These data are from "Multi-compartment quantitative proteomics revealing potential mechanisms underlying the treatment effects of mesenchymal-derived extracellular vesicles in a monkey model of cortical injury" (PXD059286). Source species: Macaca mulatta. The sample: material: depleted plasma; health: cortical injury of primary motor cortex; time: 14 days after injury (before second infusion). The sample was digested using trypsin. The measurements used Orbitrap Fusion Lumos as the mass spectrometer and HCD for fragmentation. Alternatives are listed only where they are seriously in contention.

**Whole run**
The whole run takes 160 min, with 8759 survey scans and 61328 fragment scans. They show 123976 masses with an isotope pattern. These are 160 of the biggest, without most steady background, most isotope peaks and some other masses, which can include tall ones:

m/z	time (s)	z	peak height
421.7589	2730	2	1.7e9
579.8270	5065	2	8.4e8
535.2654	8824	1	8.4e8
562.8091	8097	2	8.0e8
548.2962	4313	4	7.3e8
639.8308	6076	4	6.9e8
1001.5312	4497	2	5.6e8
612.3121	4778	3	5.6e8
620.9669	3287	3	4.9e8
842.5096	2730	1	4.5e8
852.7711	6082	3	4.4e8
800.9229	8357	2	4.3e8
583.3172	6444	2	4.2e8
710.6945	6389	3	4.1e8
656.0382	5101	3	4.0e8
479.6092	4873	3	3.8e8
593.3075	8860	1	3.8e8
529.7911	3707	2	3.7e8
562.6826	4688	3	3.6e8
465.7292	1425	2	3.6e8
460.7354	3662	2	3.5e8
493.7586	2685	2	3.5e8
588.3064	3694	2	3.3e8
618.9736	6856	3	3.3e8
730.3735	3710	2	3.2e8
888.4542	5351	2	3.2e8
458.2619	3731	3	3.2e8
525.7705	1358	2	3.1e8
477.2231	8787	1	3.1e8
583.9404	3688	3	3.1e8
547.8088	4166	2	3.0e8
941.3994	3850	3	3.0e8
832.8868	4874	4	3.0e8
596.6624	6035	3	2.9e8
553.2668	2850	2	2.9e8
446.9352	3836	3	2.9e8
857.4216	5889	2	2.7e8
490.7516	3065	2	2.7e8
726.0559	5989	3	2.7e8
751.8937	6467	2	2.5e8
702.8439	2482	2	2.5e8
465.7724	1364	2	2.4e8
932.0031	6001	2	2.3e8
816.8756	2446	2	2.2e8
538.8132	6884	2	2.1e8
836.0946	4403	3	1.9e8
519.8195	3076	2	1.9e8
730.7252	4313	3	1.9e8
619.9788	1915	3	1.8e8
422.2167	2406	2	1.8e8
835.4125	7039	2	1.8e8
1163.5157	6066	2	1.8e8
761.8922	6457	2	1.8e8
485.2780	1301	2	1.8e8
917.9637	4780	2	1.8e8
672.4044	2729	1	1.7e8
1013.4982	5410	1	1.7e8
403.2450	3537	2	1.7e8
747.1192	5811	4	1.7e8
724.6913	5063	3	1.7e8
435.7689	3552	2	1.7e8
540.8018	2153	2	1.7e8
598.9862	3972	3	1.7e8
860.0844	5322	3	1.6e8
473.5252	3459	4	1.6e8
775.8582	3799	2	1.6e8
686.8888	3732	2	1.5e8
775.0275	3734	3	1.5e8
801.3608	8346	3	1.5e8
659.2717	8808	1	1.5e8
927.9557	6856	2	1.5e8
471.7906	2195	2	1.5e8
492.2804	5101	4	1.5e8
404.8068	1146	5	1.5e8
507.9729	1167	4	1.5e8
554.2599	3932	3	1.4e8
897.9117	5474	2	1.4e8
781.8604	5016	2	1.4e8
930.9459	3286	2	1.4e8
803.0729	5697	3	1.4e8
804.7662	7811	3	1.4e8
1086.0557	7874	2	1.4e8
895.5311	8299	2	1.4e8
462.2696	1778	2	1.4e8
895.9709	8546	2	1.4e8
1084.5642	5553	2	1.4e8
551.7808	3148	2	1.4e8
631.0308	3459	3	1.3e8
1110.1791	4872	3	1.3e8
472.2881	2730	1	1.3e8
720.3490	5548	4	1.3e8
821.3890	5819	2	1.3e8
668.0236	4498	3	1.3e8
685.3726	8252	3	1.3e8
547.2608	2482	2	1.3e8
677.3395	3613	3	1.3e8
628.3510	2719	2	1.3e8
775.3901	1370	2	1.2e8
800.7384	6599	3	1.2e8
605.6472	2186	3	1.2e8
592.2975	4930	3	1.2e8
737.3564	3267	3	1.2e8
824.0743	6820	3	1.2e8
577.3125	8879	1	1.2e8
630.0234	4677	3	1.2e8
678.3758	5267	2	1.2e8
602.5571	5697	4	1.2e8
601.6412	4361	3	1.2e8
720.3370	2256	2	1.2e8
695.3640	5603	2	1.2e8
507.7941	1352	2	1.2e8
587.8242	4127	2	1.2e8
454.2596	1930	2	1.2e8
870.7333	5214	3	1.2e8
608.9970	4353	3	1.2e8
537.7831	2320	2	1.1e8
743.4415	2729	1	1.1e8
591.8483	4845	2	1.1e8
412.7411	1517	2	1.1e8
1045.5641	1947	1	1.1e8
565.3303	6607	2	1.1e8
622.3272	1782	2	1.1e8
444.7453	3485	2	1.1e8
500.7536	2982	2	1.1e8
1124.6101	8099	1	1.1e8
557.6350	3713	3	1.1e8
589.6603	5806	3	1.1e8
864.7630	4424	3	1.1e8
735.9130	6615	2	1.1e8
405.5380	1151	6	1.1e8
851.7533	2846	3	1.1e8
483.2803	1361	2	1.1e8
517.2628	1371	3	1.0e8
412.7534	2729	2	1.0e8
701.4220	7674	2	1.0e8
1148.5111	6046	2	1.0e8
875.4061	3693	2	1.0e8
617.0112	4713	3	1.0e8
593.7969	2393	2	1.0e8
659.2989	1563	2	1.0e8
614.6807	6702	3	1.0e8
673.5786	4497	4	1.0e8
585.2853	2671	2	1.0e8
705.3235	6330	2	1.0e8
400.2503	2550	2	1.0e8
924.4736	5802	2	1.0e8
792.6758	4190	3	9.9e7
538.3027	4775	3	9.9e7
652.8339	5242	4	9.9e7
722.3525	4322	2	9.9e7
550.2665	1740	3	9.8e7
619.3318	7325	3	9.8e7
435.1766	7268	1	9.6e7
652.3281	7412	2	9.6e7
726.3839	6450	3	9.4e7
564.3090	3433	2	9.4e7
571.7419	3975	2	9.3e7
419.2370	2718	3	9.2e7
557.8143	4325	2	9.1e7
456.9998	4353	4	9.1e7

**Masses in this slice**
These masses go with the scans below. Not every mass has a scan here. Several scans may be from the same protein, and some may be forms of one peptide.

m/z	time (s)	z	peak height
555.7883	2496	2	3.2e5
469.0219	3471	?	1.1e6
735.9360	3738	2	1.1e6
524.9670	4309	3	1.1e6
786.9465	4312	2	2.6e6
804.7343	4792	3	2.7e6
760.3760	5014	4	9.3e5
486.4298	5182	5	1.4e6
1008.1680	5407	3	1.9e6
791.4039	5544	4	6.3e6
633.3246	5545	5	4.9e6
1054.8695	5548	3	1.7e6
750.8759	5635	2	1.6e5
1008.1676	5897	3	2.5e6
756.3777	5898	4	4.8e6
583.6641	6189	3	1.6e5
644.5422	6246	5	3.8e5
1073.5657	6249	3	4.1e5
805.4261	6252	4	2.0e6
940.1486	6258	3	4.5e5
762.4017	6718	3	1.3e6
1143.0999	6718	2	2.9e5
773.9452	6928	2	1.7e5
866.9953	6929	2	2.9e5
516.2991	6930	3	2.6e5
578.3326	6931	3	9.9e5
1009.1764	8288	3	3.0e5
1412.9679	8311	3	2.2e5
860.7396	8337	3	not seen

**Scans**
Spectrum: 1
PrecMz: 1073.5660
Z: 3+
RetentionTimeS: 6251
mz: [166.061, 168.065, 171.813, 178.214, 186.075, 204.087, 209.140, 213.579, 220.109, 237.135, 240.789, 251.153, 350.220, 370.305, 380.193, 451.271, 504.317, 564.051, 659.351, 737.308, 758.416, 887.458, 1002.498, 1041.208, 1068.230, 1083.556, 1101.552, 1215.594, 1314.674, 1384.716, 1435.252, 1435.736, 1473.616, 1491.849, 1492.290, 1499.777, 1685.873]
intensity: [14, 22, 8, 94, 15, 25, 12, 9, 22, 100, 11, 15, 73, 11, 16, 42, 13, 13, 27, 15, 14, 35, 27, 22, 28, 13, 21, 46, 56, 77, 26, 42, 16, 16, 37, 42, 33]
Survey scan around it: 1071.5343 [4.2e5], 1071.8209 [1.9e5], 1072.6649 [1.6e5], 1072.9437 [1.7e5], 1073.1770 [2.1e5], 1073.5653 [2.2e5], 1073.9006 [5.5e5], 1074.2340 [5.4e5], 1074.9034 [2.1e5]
Fragment assignments:
659.35 y7
758.42 y8 +V
887.46 y9 +E
1002.50 y10 +D
1101.55 y11 +V
1215.59 y12 +N
1314.67 y13 +V
1499.78 y15 +GK
1685.87 y16 +W
1384.72 y26 2+
1435.25 y27 2+ +T
237.14 b2 +VH
350.22 b3 +L
451.27 b4 +T
1083.56 y11-H2O
209.14 a2
251.15 internal-HL
First choice: VHLTPEEKNAVTTLWGKVNVDEVGGEALGR
Confidence: probable
Protein: Hemoglobin subunit beta (HBB, P02026) (or a close relative)

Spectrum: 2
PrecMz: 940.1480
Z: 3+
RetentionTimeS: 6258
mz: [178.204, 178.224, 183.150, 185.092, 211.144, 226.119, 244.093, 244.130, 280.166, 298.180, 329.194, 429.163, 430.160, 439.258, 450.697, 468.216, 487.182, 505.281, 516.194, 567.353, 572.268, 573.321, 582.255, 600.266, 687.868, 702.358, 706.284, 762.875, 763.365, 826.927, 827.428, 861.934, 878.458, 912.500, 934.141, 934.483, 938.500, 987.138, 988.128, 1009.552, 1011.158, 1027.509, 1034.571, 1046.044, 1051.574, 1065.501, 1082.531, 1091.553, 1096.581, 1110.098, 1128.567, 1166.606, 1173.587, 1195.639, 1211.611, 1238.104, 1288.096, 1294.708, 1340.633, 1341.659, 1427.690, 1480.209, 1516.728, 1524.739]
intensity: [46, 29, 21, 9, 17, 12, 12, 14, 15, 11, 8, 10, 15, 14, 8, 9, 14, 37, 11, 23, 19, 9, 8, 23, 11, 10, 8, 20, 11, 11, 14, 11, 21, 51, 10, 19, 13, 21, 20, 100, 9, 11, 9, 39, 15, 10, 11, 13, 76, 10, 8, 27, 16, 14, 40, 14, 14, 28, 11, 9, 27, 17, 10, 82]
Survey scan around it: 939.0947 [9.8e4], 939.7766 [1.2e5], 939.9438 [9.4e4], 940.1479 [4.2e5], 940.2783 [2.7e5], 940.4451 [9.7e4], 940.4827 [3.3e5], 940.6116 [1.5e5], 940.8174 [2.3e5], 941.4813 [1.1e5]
Fragment assignments:
329.19 y3 +GPR
573.32 y5 +ML
702.36 y6 +E
912.50 y8 +PL
1009.55 y9 +P
505.28 y9 2+
1096.58 y10 +S
1211.61 y11 +D
1340.63 y12 +E
1427.69 y13 +S
1524.74 y14 +P
762.88 y14 2+
826.93 y15 2+ +K
1046.04 y19 2+
1110.10 y20 2+ +K
430.16 b4
487.18 b5 +G
600.27 b6 +L
938.50 b9 +KPI
1051.57 b10 +I
1166.61 b11 +D
1294.71 b12 +K
861.93 b16 2+
582.26 b6-H2O
1034.57 b10-NH3
687.87 b13-NH3 2+
572.27 a6
934.14 parent-H2O 3+
934.48 parent-NH3 3+
183.15 internal-PI-CO
185.09 internal-PS
211.14 internal-PI
244.09 internal-DQ
244.13 internal-DK
429.16 internal-PSED
439.26 internal-PIID
516.19 internal-PSEDS
567.35 internal-PIIDK
827.43 y15 2+ isotope
First choice: ADQDGLKPIIDKPSEDSPPLEMLGPR
Confidence: confident
Protein: Inter-alpha-trypsin inhibitor heavy chain H1 (ITIH1, F7GAT9)

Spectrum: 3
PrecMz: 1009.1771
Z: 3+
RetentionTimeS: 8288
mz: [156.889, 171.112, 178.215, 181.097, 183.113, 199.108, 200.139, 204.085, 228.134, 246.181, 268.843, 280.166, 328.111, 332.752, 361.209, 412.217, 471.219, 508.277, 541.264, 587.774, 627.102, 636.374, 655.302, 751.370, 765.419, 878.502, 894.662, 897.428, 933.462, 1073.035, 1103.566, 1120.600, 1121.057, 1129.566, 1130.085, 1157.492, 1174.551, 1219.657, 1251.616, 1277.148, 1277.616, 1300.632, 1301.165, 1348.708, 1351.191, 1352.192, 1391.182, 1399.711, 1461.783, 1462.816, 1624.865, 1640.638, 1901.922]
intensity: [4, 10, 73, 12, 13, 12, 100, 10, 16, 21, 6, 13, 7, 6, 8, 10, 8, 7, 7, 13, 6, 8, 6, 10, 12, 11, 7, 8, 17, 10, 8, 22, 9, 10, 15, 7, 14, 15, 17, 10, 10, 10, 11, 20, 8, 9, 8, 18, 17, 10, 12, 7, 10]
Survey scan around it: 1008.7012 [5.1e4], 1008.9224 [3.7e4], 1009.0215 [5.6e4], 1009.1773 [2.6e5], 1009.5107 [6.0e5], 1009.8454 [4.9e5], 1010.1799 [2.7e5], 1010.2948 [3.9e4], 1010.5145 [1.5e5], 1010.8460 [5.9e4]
Fragment assignments:
246.18 y2 +VK
361.21 y3 +D
508.28 y4 +F
636.37 y5 +K
765.42 y6 +E
878.50 y7 +L
1120.60 y9 +NQ
1219.66 y10 +V
1348.71 y11 +E
1461.78 y12 +L
1624.87 y13 +Y
1129.57 y18 2+
1300.63 y21 2+ +VNE
1351.19 y22 2+ +T
1399.71 y23 2+ +P
228.13 b2 +NI
1103.57 y9-NH3
1121.06 y18-NH3 2+
1391.18 y23-NH3 2+
751.37 b7-NH3
200.14 a2
171.11 internal-PT-CO
181.10 internal-PT-H2O
199.11 internal-PT
412.22 internal-PTVN
471.22 internal-NENL
541.26 internal-PTVNE
655.30 internal-PTVNEN
First choice: NIPTVNENLENYYLEVNQLEKFDVK
Confidence: confident
Protein: Lumican (LUM, F6PRP0)

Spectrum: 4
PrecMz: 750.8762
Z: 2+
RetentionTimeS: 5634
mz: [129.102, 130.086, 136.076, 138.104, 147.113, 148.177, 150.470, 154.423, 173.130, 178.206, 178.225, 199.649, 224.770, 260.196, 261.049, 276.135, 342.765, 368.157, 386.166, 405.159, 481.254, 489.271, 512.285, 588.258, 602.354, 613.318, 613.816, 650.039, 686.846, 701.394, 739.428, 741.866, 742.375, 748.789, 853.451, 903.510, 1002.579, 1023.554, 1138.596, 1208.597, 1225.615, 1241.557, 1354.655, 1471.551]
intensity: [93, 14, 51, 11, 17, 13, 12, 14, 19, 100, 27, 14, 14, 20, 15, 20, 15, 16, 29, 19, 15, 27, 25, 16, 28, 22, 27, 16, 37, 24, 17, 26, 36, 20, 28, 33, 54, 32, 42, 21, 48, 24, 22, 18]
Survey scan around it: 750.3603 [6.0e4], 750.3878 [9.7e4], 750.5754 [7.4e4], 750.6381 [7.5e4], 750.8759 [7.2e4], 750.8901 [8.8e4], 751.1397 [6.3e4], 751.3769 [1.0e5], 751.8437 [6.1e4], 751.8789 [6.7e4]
Fragment assignments:
147.11 y1 +K
260.20 y2 +L
489.27 y4 +DN
602.35 y5 +L
853.45 y7 +NH
1023.55 y9 +GL
512.29 y9 2+
1138.60 y10 +D
1225.62 y11 +S
613.32 y11 2+
686.85 y12 2+ +F
276.14 b3 +GAF
1241.56 b12
1354.66 b13 +L
129.10 y1-H2O
130.09 y1-NH3
1208.60 y11-NH3
741.87 parent-H2O 2+
742.38 parent-NH3 2+
613.82 y11 2+ isotope
First choice: GAFSDGLNHLDNLK
Confidence: confident
Protein: Hemoglobin subunit beta (HBB, P02026) (or a close relative)

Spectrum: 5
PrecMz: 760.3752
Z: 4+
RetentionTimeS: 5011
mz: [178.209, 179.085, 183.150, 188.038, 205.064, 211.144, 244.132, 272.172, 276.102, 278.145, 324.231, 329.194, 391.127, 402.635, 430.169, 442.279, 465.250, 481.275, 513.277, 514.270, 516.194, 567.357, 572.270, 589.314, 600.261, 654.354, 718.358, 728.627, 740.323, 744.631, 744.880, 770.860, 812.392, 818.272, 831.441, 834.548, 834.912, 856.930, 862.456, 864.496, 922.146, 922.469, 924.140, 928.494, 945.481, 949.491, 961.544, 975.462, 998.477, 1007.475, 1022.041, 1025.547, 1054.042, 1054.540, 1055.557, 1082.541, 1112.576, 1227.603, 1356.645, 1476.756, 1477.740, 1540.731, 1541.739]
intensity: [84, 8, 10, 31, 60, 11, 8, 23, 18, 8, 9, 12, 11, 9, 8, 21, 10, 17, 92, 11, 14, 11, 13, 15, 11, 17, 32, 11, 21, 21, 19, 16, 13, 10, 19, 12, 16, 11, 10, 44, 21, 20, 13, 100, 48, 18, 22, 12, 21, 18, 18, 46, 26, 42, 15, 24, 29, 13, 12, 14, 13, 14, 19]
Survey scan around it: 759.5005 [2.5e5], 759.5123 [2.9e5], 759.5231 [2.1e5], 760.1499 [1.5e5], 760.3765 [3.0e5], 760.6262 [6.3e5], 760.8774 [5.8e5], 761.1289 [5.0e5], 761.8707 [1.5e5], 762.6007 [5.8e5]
Fragment assignments:
272.17 y2 +PR
329.19 y3 +G
442.28 y4 +L
589.31 y5 +M(ox)
718.36 y6 +E
831.44 y7 +L
928.49 y8 +P
1025.55 y9 +P
513.28 y9 2+
1112.58 y10 +S
1227.60 y11 +D
1356.65 y12 +E
1540.73 y14 +PS
834.91 y15 2+ +K
1054.04 y19 2+
945.48 y26 3+
205.06 b2 +GM(ox)
276.10 b3 +A
391.13 b4 +D
1007.48 b19 2+
654.35 y6-CH4SO
864.50 y8-CH4SO
961.54 y9-CH4SO
481.28 y9-CH4SO 2+
1022.04 y19-CH4SO 2+
740.32 b8-CH4SO
998.48 b19-H2O 2+
183.15 internal-PI-CO
211.14 internal-PI
244.13 internal-DK
324.23 internal-PII
516.19 internal-PSEDS
1054.54 y19 2+ isotope
1541.74 y14 isotope
First choice: GM(ox)ADQDGLKPIIDKPSEDSPPLEM(ox)LGPR
Confidence: confident
Protein: Inter-alpha-trypsin inhibitor heavy chain H1 (ITIH1, F7GAT9)

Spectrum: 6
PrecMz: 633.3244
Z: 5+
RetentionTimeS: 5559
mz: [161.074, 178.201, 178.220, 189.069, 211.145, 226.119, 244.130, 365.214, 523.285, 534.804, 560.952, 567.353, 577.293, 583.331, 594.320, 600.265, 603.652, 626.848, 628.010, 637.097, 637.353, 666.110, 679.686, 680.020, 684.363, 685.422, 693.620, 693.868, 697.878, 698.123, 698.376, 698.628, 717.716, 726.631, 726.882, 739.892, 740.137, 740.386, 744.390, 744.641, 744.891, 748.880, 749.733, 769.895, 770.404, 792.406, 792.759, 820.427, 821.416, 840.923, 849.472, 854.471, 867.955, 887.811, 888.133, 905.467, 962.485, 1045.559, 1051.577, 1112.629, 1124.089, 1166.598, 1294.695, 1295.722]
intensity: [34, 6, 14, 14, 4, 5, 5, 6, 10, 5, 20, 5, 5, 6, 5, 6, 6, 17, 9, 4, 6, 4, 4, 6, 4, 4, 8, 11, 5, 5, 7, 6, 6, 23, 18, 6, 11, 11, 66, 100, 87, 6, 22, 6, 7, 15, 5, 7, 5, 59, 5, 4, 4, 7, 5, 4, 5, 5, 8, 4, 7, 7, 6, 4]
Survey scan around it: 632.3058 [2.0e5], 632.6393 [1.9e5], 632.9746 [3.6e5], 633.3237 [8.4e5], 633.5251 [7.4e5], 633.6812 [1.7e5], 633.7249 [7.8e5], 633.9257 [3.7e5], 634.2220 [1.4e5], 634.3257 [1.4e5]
Fragment assignments:
365.21 y6 2+
534.80 y9 2+ +PLE
583.33 y10 2+ +P
626.85 y11 2+ +S
684.36 y12 2+ +D
748.88 y13 2+ +E
792.41 y14 2+ +S
840.92 y15 2+ +P
560.95 y15 3+
603.65 y16 3+ +K
962.49 y17 2+ +D
679.69 y18 3+ +I
1124.09 y20 2+ +PI
749.73 y20 3+
189.07 b2 +GM
1051.58 y9-NH3
161.07 a2
567.35 internal-PIIDK
680.02 y18 3+ isotope
First choice: GMADQDGLKPIIDKPSEDSPPLEMLGPRR
Confidence: probable
Protein: Inter-alpha-trypsin inhibitor heavy chain H1 (ITIH1, F7GAT9)

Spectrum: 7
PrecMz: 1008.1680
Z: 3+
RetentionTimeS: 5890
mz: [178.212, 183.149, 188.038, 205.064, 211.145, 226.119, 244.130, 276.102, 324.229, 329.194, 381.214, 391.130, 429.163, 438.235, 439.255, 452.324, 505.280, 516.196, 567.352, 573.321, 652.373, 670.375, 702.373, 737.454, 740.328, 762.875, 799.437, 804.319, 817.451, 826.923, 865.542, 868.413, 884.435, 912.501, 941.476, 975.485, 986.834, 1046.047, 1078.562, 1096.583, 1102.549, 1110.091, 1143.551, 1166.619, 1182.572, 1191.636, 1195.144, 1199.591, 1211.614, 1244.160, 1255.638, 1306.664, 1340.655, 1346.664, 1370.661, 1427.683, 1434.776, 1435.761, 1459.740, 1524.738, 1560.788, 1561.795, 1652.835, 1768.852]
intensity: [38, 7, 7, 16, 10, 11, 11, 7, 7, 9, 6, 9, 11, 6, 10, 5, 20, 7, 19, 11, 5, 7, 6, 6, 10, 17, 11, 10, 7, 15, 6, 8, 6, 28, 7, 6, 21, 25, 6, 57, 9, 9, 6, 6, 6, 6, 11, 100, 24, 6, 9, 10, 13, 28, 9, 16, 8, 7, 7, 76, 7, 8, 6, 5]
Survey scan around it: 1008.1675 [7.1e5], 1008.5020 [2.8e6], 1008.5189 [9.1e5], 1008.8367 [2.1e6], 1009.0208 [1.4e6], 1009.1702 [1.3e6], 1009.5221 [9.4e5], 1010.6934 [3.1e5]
Relative to scan 5, the neutral mass is about 15.99 Da lighter. Recurring here: that scan's b2, b3, b4 and y3. Shifted by that mass, divided by the ion's charge: that scan's y5 to 573.32, y8 to 912.50, y9 2+ to 505.28, y10 to 1096.58, y11 to 1211.61.
Fragment assignments:
329.19 y3 +GPR
573.32 y5 +ML
912.50 y8 +PLE
505.28 y9 2+ +P
1096.58 y10 +S
1211.61 y11 +D
1340.66 y12 +E
1427.68 y13 +S
1524.74 y14 +P
762.88 y14 2+
1652.84 y15 +K
826.92 y15 2+
884.44 y16 2+ +D
1046.05 y19 2+ +PII
1110.09 y20 2+ +K
1195.14 y22 2+ +GL
205.06 b2 +GM(ox)
276.10 b3 +A
391.13 b4 +D
804.32 b8
1255.64 b12
1370.66 b13 +D
1078.56 y10-H2O
1244.16 y23-NH3 2+
868.41 b9-CH4SO
1191.64 b12-CH4SO
1306.66 b13-CH4SO
986.83 parent-CH4SO 3+
183.15 internal-PI-CO
211.15 internal-PI
244.13 internal-DK
324.23 internal-PII
429.16 internal-PSED
439.26 internal-PIID
452.32 internal-LKPI
516.20 internal-PSEDS
567.35 internal-PIIDK
First choice: GM(ox)ADQDGLKPIIDKPSEDSPPLEMLGPR
Confidence: confident
Protein: Inter-alpha-trypsin inhibitor heavy chain H1 (ITIH1, F7GAT9)
Looks chimeric with: ATPSVTLFPPSSEELQANK/2 at m/z 1008.52, with b7 670.38, b8 817.45, y11 1199.59, y12 1346.66, y13 1459.74, y14 1560.79

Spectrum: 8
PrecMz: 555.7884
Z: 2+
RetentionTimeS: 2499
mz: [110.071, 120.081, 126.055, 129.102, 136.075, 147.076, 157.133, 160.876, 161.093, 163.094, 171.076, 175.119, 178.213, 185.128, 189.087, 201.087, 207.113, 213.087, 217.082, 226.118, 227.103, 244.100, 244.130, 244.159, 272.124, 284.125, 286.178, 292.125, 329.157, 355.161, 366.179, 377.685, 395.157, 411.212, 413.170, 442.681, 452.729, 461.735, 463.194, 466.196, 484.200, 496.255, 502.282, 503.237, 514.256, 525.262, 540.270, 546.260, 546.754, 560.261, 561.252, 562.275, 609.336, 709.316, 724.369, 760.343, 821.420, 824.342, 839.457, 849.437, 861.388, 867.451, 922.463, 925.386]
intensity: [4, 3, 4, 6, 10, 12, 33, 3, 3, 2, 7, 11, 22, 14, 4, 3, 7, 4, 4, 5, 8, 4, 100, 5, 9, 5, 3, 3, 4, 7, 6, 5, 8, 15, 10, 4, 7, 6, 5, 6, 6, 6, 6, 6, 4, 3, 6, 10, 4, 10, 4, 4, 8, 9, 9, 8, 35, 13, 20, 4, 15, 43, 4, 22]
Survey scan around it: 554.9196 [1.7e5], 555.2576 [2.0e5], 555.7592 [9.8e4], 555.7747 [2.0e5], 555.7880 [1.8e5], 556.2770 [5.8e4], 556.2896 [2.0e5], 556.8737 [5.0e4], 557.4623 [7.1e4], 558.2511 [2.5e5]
Fragment assignments: none made
First choice: unassigned

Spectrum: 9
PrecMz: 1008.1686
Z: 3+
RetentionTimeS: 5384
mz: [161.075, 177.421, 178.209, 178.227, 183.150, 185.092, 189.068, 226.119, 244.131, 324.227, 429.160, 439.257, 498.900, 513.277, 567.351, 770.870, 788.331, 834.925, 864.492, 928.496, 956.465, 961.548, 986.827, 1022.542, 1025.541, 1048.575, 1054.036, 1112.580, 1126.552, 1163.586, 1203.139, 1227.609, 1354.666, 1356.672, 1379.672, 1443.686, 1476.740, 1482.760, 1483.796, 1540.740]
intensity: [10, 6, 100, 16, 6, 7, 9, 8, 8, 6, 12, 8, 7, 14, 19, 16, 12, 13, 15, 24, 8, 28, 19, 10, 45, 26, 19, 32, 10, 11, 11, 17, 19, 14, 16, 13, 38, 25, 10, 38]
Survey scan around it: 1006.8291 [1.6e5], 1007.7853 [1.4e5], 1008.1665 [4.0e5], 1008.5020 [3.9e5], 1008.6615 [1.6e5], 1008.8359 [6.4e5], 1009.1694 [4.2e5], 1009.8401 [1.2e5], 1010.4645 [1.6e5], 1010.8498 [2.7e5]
Against scan 5, this peptide measures about 15.99 Da lighter. Recurring here: scan 5's y9, y9 2+, y10, y11, y12, y14, y15 2+ and y19 2+.
Fragment assignments:
928.50 y8
1025.54 y9 +P
513.28 y9 2+
1112.58 y10 +S
1227.61 y11 +D
1356.67 y12 +E
1443.69 y13 +S
1540.74 y14 +P
770.87 y14 2+
834.93 y15 2+ +K
1054.04 y19 2+
1203.14 y22 2+ +GLK
189.07 b2 +GM
788.33 b8
1126.55 b11 +KPI
1354.67 b13 +ID
1482.76 b14 +K
864.49 y8-CH4SO
961.55 y9-CH4SO
1048.58 y10-CH4SO
1476.74 y14-CH4SO
161.08 a2
185.09 internal-PS
244.13 internal-DK
324.23 internal-PII
429.16 internal-PSED
439.26 internal-PIID
567.35 internal-PIIDK
First choice: GMADQDGLKPIIDKPSEDSPPLEM(ox)LGPR
Confidence: probable
Protein: Inter-alpha-trypsin inhibitor heavy chain H1 (ITIH1, F7GAT9)

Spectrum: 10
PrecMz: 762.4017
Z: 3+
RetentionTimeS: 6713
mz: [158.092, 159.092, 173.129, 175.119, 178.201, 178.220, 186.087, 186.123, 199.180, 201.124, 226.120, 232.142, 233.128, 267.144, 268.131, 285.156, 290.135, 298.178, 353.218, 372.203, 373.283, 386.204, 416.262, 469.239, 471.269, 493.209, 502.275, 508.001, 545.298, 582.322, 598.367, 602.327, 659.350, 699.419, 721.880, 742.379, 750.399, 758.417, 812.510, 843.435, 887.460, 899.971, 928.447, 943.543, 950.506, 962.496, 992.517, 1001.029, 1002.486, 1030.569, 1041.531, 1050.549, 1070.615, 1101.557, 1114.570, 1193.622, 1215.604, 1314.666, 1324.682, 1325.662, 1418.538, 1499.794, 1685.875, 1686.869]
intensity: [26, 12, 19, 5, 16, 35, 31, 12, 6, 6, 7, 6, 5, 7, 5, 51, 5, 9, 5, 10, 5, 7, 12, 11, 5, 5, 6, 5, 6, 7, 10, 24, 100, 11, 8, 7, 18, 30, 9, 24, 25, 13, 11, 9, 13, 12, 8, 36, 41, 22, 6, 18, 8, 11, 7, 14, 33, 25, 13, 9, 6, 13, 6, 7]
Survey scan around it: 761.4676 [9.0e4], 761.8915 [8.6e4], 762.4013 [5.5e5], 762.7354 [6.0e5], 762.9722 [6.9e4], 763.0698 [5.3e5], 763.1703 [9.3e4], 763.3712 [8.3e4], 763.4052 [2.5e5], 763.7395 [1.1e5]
Compared with scan 1, this peptide measures about 933.49 Da lighter. Recurring here: that scan's y8, y9, y10, y11, y12, y13, y15 and y16.
Fragment assignments:
175.12 y1 +R
232.14 y2 +G
416.26 y4 +AL
545.30 y5 +E
602.33 y6 +G
659.35 y7 +G
758.42 y8 +V
887.46 y9 +E
1002.49 y10 +D
1101.56 y11 +V
1215.60 y12 +N
1314.67 y13 +V
721.88 y14 2+ +K
1499.79 y15 +G
750.40 y15 2+
1685.88 y16 +W
899.97 y17 2+ +L
950.51 y18 2+ +T
1001.03 y19 2+ +T
1050.55 y20 2+ +V
186.09 b2 +NA
285.16 b3 +V
386.20 b4 +T
843.44 b8
1070.62 b10 +KV
992.52 y19-NH3 2+
267.14 b3-H2O
268.13 b3-NH3
469.24 b5-H2O
582.32 b6-H2O
158.09 a2
173.13 internal-VT-CO
186.12 internal-GK
201.12 internal-VT
372.20 internal-WGK
471.27 internal-WGKV
159.09 imm W
1686.87 y16 isotope
First choice: NAVTTLWGKVNVDEVGGEALGR
Confidence: confident
Protein: Hemoglobin subunit beta (HBB, P02026) (or a close relative)

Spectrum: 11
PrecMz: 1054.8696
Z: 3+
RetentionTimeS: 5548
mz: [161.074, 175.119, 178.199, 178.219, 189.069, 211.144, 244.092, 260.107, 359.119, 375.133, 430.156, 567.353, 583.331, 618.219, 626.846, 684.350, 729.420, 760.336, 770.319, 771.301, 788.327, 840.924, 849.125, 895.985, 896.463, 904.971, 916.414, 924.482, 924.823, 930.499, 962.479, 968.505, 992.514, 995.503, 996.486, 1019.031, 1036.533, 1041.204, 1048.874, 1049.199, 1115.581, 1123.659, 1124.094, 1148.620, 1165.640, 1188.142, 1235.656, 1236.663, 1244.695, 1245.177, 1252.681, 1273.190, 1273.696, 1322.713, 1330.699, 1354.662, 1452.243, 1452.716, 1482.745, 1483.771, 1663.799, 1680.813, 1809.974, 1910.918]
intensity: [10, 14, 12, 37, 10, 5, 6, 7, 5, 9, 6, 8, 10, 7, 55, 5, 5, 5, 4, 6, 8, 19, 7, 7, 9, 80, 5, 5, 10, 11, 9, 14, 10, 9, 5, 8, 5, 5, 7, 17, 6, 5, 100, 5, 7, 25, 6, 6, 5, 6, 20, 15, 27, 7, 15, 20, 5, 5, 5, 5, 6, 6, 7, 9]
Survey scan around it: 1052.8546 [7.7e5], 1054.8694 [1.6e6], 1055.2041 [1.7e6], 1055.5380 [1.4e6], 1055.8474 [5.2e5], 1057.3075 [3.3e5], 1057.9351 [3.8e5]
The same neutral mass as scan 6, in a different charge state and at about the same time. The peaks in common include that scan's b2, y10 2+, y11 2+, y12 2+, y15 2+, y17 2+ and y20 2+.
Fragment assignments:
175.12 y1 +R
729.42 y6
1165.64 y10
583.33 y10 2+
1252.68 y11 +S
626.85 y11 2+
684.35 y12 2+ +D
1680.81 y15 +PSE
840.92 y15 2+
904.97 y16 2+ +K
962.48 y17 2+ +D
1019.03 y18 2+ +I
1124.09 y20 2+ +PI
1188.14 y21 2+ +K
1244.70 y22 2+ +L
1273.19 y23 2+ +G
1330.70 y24 2+ +D
1452.24 y26 2+ +DQ
968.51 y26 3+
189.07 b2 +GM
260.11 b3 +A
375.13 b4 +D
618.22 b6 +QD
788.33 b8 +GL
916.41 b9 +K
1354.66 b13
1482.75 b14 +K
1910.92 b18
1148.62 y10-NH3
1235.66 y11-NH3
1663.80 y15-NH3
896.46 y16-NH3 2+
1115.58 y20-NH3 2+
770.32 b8-H2O
771.30 b8-NH3
161.07 a2
1048.87 parent-H2O 3+
1049.20 parent-NH3 3+
211.14 internal-PI
244.09 internal-DQ
359.12 internal-DQD
430.16 internal-ADQD
567.35 internal-PIIDK
1236.66 y11-NH3 isotope
1273.70 y23 2+ isotope
First choice: GMADQDGLKPIIDKPSEDSPPLEMLGPRR
Confidence: confident
Protein: Inter-alpha-trypsin inhibitor heavy chain H1 (ITIH1, F7GAT9)

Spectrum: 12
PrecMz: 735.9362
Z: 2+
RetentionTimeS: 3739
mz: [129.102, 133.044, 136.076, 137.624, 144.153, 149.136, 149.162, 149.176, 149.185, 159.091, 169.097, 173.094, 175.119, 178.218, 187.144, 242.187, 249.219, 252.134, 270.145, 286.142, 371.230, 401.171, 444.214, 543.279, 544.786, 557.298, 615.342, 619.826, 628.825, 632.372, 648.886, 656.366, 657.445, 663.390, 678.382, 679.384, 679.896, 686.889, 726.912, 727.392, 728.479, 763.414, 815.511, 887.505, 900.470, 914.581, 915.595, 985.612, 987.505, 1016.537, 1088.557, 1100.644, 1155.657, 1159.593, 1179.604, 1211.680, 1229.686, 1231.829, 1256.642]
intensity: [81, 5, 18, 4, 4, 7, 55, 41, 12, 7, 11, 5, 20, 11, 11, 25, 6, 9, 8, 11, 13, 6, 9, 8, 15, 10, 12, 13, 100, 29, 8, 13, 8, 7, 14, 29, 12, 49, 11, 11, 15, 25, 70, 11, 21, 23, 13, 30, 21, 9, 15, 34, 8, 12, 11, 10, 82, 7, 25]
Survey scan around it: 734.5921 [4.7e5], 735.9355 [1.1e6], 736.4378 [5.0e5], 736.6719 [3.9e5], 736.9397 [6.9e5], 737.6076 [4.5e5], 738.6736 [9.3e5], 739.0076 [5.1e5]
Fragment assignments:
657.45 y6
728.48 y7 +A
815.51 y8 +S
914.58 y9 +V
985.61 y10 +A
1100.64 y11 +D
1229.69 y12 +E
615.34 y12 2+
242.19 b2 +LK
371.23 b3 +E
557.30 b5 +DA
656.37 b6 +V
1211.68 b12
129.10 y1-H2O
286.14 internal-DAV
First choice: LKEDAVSAALRGLK
Confidence: confident
Protein: Lumican (LUM, F6PRP0)

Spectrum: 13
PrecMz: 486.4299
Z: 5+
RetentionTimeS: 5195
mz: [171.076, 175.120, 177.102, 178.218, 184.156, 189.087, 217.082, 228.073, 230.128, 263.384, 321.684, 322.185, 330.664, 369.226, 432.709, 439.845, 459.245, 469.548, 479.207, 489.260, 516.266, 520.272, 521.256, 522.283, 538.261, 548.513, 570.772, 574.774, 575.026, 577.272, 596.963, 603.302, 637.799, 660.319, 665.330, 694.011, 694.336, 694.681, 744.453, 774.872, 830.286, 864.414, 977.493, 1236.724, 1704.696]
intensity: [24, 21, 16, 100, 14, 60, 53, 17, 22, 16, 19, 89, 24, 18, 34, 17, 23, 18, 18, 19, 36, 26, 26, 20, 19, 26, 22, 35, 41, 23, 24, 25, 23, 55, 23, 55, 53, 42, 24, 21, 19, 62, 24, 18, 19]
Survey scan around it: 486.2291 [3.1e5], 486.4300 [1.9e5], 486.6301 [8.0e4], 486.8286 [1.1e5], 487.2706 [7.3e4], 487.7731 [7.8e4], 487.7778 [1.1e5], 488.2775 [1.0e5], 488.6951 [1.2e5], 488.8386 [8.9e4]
Fragment assignments: none made
First choice: no confident match
Seems to contain ions of: MSESGFKLLC(cam)HC(cam)LGFGSGHFR/5 at m/z 486.23, with y1 175.12, y2 322.19, y3 459.25, y4 516.27, y5 603.30, y6 660.32, y8 864.41, y9 977.49

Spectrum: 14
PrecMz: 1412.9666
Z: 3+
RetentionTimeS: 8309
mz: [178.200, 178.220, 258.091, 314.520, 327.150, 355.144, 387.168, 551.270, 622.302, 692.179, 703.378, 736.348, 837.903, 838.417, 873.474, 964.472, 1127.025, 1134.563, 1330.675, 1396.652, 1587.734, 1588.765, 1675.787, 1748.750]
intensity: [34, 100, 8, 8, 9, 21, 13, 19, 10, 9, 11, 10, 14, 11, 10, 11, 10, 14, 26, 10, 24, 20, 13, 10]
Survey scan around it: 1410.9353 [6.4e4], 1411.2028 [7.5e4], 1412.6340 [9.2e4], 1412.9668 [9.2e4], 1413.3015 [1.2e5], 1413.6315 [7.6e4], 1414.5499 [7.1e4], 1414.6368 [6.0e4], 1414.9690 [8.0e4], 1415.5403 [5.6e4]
Fragment assignments: none made
First choice: not identified

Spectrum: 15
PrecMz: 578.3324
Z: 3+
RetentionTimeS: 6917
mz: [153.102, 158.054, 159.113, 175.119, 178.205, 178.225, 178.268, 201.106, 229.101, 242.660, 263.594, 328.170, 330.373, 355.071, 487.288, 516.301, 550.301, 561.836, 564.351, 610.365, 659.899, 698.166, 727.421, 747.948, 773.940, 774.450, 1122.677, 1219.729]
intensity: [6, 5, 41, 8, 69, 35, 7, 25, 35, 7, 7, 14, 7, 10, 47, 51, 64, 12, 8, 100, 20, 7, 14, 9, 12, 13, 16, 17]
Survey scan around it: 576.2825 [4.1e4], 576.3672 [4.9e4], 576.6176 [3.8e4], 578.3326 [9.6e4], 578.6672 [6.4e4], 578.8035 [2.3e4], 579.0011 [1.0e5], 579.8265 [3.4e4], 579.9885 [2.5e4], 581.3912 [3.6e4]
Fragment assignments:
175.12 y1 +R
564.35 y4 +LYL
727.42 y5 +Y
1122.68 y9
561.84 y9 2+
1219.73 y10 +P
610.37 y10 2+
659.90 y11 2+ +V
773.94 y13 2+ +PM
516.30 y13 3+
159.11 a2
328.17 internal-VPM
First choice: SVPMVPPGIKYLYLR
Confidence: confident
Protein: Lumican (LUM, F6PRP0)

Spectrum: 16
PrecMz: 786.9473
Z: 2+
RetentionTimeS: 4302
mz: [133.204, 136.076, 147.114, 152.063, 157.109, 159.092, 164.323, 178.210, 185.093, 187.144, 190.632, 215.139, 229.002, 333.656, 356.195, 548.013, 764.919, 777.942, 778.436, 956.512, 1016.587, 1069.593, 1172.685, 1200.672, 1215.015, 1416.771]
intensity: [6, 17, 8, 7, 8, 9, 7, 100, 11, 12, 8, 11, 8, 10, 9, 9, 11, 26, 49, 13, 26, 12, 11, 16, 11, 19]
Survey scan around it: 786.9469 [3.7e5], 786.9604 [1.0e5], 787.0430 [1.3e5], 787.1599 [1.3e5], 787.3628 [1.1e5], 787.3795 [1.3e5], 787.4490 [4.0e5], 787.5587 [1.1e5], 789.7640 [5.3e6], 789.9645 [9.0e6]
Fragment assignments:
956.51 y9
1069.59 y10 +L
1416.77 y13 +TFV
1016.59 b9
1200.67 b11 +PS
157.11 y1-H2O
356.20 y3-NH3
777.94 parent-H2O 2+
778.44 parent-NH3 2+
First choice: RTFVLSALQPSPTR
Confidence: probable
Protein: Inter-alpha-trypsin inhibitor heavy chain H1 (ITIH1, F7GAT9)

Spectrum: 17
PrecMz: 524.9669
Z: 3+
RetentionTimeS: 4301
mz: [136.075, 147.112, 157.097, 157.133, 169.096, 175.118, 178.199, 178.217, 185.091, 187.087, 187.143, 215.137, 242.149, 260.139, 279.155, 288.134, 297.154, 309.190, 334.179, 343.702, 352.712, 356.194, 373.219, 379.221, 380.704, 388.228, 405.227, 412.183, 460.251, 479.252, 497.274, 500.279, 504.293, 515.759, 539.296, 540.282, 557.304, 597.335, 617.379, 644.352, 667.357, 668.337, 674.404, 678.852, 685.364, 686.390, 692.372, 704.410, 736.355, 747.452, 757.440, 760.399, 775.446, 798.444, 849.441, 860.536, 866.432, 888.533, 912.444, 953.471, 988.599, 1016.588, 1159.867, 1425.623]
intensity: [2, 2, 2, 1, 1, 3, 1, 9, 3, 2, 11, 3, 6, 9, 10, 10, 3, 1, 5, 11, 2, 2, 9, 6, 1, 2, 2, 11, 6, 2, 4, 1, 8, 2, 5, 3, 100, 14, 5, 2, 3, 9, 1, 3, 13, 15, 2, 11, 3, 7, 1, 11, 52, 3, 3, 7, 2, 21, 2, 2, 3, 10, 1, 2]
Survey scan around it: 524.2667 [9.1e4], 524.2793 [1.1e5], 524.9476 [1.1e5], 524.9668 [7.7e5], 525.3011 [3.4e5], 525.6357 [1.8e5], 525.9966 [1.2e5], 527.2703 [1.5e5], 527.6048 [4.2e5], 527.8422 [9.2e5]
Fragment assignments:
175.12 y1 +R
373.22 y3 +PT
460.25 y4 +S
557.30 y5 +P
279.16 y5 2+
685.36 y6 +Q
798.44 y7 +L
405.23 b3 +RTF
504.29 b4 +V
617.38 b5 +L
309.19 b5 2+
704.41 b6 +S
352.71 b6 2+
775.45 b7 +A
388.23 b7 2+
888.53 b8 +L
1016.59 b9 +Q
356.19 y3-NH3
539.30 y5-H2O
540.28 y5-NH3
667.36 y6-H2O
668.34 y6-NH3
334.18 y6-H2O 2+
686.39 b6-H2O
343.70 b6-H2O 2+
757.44 b7-H2O
379.22 b7-H2O 2+
500.28 b9-NH3 2+
747.45 a7
860.54 a8
988.60 a9
157.10 internal-PS-CO
185.09 internal-PS
242.15 internal-LQ
First choice: RTFVLSALQPSPTR
Confidence: confident
Protein: Inter-alpha-trypsin inhibitor heavy chain H1 (ITIH1, F7GAT9)

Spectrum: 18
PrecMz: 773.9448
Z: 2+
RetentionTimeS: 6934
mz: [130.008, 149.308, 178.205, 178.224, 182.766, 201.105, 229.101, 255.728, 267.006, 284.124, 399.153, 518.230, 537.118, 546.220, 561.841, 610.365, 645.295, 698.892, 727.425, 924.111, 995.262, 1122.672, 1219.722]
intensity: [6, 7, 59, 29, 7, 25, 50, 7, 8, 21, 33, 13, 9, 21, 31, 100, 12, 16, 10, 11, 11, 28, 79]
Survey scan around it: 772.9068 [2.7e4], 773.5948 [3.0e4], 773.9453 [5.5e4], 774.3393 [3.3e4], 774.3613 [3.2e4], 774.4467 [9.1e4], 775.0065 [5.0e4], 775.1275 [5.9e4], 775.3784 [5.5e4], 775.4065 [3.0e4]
Compared with scan 15, the neutral mass is about 186.10 Da lighter. Shared peaks include scan 15's y5, y9, y9 2+, y10 and y10 2+.
Fragment assignments:
727.43 y5
1122.67 y9
561.84 y9 2+
1219.72 y10 +P
610.37 y10 2+
229.10 b2 +PM
201.11 a2
First choice: PMVPPGIKYLYLR
Confidence: probable
Protein: Lumican (LUM, F6PRP0)

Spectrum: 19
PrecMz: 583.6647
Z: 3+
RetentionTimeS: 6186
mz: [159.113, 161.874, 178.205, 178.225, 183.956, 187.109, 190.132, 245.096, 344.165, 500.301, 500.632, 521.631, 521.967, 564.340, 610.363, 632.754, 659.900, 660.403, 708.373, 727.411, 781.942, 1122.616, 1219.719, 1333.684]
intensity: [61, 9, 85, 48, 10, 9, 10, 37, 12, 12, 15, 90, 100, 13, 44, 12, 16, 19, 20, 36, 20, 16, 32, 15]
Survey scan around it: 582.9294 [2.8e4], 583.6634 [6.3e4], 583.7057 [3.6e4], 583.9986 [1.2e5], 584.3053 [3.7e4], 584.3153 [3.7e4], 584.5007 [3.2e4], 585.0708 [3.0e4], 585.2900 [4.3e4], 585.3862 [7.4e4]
Against scan 15, the neutral mass is about 16.00 Da heavier. Recurring here: that scan's y5, y10, y10 2+ and y11 2+. Shifted by that mass, divided by the ion's charge: that scan's y13 2+ to 781.94, y13 3+ to 521.63.
Fragment assignments:
727.41 y5
1219.72 y10
610.36 y10 2+
659.90 y11 2+ +V
781.94 y13 2+ +PM(ox)
521.63 y13 3+
187.11 b2 +SV
159.11 a2
344.17 internal-VPM(ox)
521.97 y13 3+ isotope
660.40 y11 2+ isotope
First choice: SVPM(ox)VPPGIKYLYLR
Confidence: probable
Protein: Lumican (LUM, F6PRP0)

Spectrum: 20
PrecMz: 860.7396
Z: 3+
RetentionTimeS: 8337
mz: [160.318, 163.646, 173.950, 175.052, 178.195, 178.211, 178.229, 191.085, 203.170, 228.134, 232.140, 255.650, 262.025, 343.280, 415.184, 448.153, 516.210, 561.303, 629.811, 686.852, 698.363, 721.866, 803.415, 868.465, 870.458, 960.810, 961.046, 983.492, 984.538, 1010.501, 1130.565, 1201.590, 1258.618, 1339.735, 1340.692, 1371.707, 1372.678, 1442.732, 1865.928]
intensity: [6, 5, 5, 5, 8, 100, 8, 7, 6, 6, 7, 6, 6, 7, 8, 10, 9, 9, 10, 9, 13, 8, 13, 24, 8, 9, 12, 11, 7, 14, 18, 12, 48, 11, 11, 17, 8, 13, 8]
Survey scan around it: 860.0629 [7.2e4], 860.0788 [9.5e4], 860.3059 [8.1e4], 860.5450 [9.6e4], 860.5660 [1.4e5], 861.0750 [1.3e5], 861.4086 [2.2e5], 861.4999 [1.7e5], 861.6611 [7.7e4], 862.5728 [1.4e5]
Fragment assignments:
232.14 y2 +GR
561.30 y5 +TVE
698.36 y6 +H
868.47 y8 +GL
983.49 y9 +D
1130.57 y10 +F
1201.59 y11 +A
1258.62 y12 +G
629.81 y12 2+
1371.71 y13 +L
1442.73 y14 +A
721.87 y14 2+
803.42 y15 2+ +Y
1010.50 y19 2+
448.15 b4
191.09 a2
228.13 internal-NL
415.18 internal-ADEV
First choice: MSDNLADEVYALGAFDGLHTVEGR
Confidence: confident
Protein: Pantetheinase (EGK_15340, G7MQC4)

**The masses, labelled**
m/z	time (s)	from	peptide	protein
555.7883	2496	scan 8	unknown	-
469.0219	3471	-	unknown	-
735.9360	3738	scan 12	LKEDAVSAALRGLK	LUM
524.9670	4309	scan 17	RTFVLSALQPSPTR	ITIH1
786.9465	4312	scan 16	RTFVLSALQPSPTR	ITIH1
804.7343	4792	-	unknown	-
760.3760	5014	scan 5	GM(ox)ADQDGLKPIIDKPSEDSPPLEM(ox)LGPR	ITIH1
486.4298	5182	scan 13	unknown	-
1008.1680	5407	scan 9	GMADQDGLKPIIDKPSEDSPPLEM(ox)LGPR	ITIH1
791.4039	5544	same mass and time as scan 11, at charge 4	GMADQDGLKPIIDKPSEDSPPLEMLGPRR	ITIH1
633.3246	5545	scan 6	GMADQDGLKPIIDKPSEDSPPLEMLGPRR	ITIH1
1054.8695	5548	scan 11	GMADQDGLKPIIDKPSEDSPPLEMLGPRR	ITIH1
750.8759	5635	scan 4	GAFSDGLNHLDNLK	HBB (or a close relative)
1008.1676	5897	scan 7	GM(ox)ADQDGLKPIIDKPSEDSPPLEMLGPR	ITIH1
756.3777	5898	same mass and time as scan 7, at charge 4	GM(ox)ADQDGLKPIIDKPSEDSPPLEMLGPR	ITIH1
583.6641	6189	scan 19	SVPM(ox)VPPGIKYLYLR	LUM
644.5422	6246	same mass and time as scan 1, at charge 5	VHLTPEEKNAVTTLWGKVNVDEVGGEALGR	HBB (or a close relative)
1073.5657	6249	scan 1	VHLTPEEKNAVTTLWGKVNVDEVGGEALGR	HBB (or a close relative)
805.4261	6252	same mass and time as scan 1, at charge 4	VHLTPEEKNAVTTLWGKVNVDEVGGEALGR	HBB (or a close relative)
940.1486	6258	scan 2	ADQDGLKPIIDKPSEDSPPLEMLGPR	ITIH1
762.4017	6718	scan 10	NAVTTLWGKVNVDEVGGEALGR	HBB (or a close relative)
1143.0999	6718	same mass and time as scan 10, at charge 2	NAVTTLWGKVNVDEVGGEALGR	HBB (or a close relative)
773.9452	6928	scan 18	PMVPPGIKYLYLR	LUM
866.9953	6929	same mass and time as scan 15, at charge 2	SVPMVPPGIKYLYLR	LUM
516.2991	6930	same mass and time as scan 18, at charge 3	PMVPPGIKYLYLR	LUM
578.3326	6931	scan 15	SVPMVPPGIKYLYLR	LUM
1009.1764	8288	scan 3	NIPTVNENLENYYLEVNQLEKFDVK	LUM
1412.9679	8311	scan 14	unknown	-
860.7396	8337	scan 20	MSDNLADEVYALGAFDGLHTVEGR	Pantetheinase (G7MQC4)

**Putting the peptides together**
- Scans 1, 4 and 10: 3 peptides of Hemoglobin subunit beta (HBB, P02026). These scans cover residues 1-30 and 69-82 of its 146 residues.
- Scans 2, 5, 6, 7, 9, 11, 16 and 17: 4 peptides of Inter-alpha-trypsin inhibitor heavy chain H1 (ITIH1, F7GAT9). These scans cover residues 613-654 of its 911 residues.
- Scans 3, 12, 15, 18 and 19: 4 peptides of Lumican (LUM, F6PRP0). These scans cover residues 60-74, 171-184 and 268-292 of its 338 residues.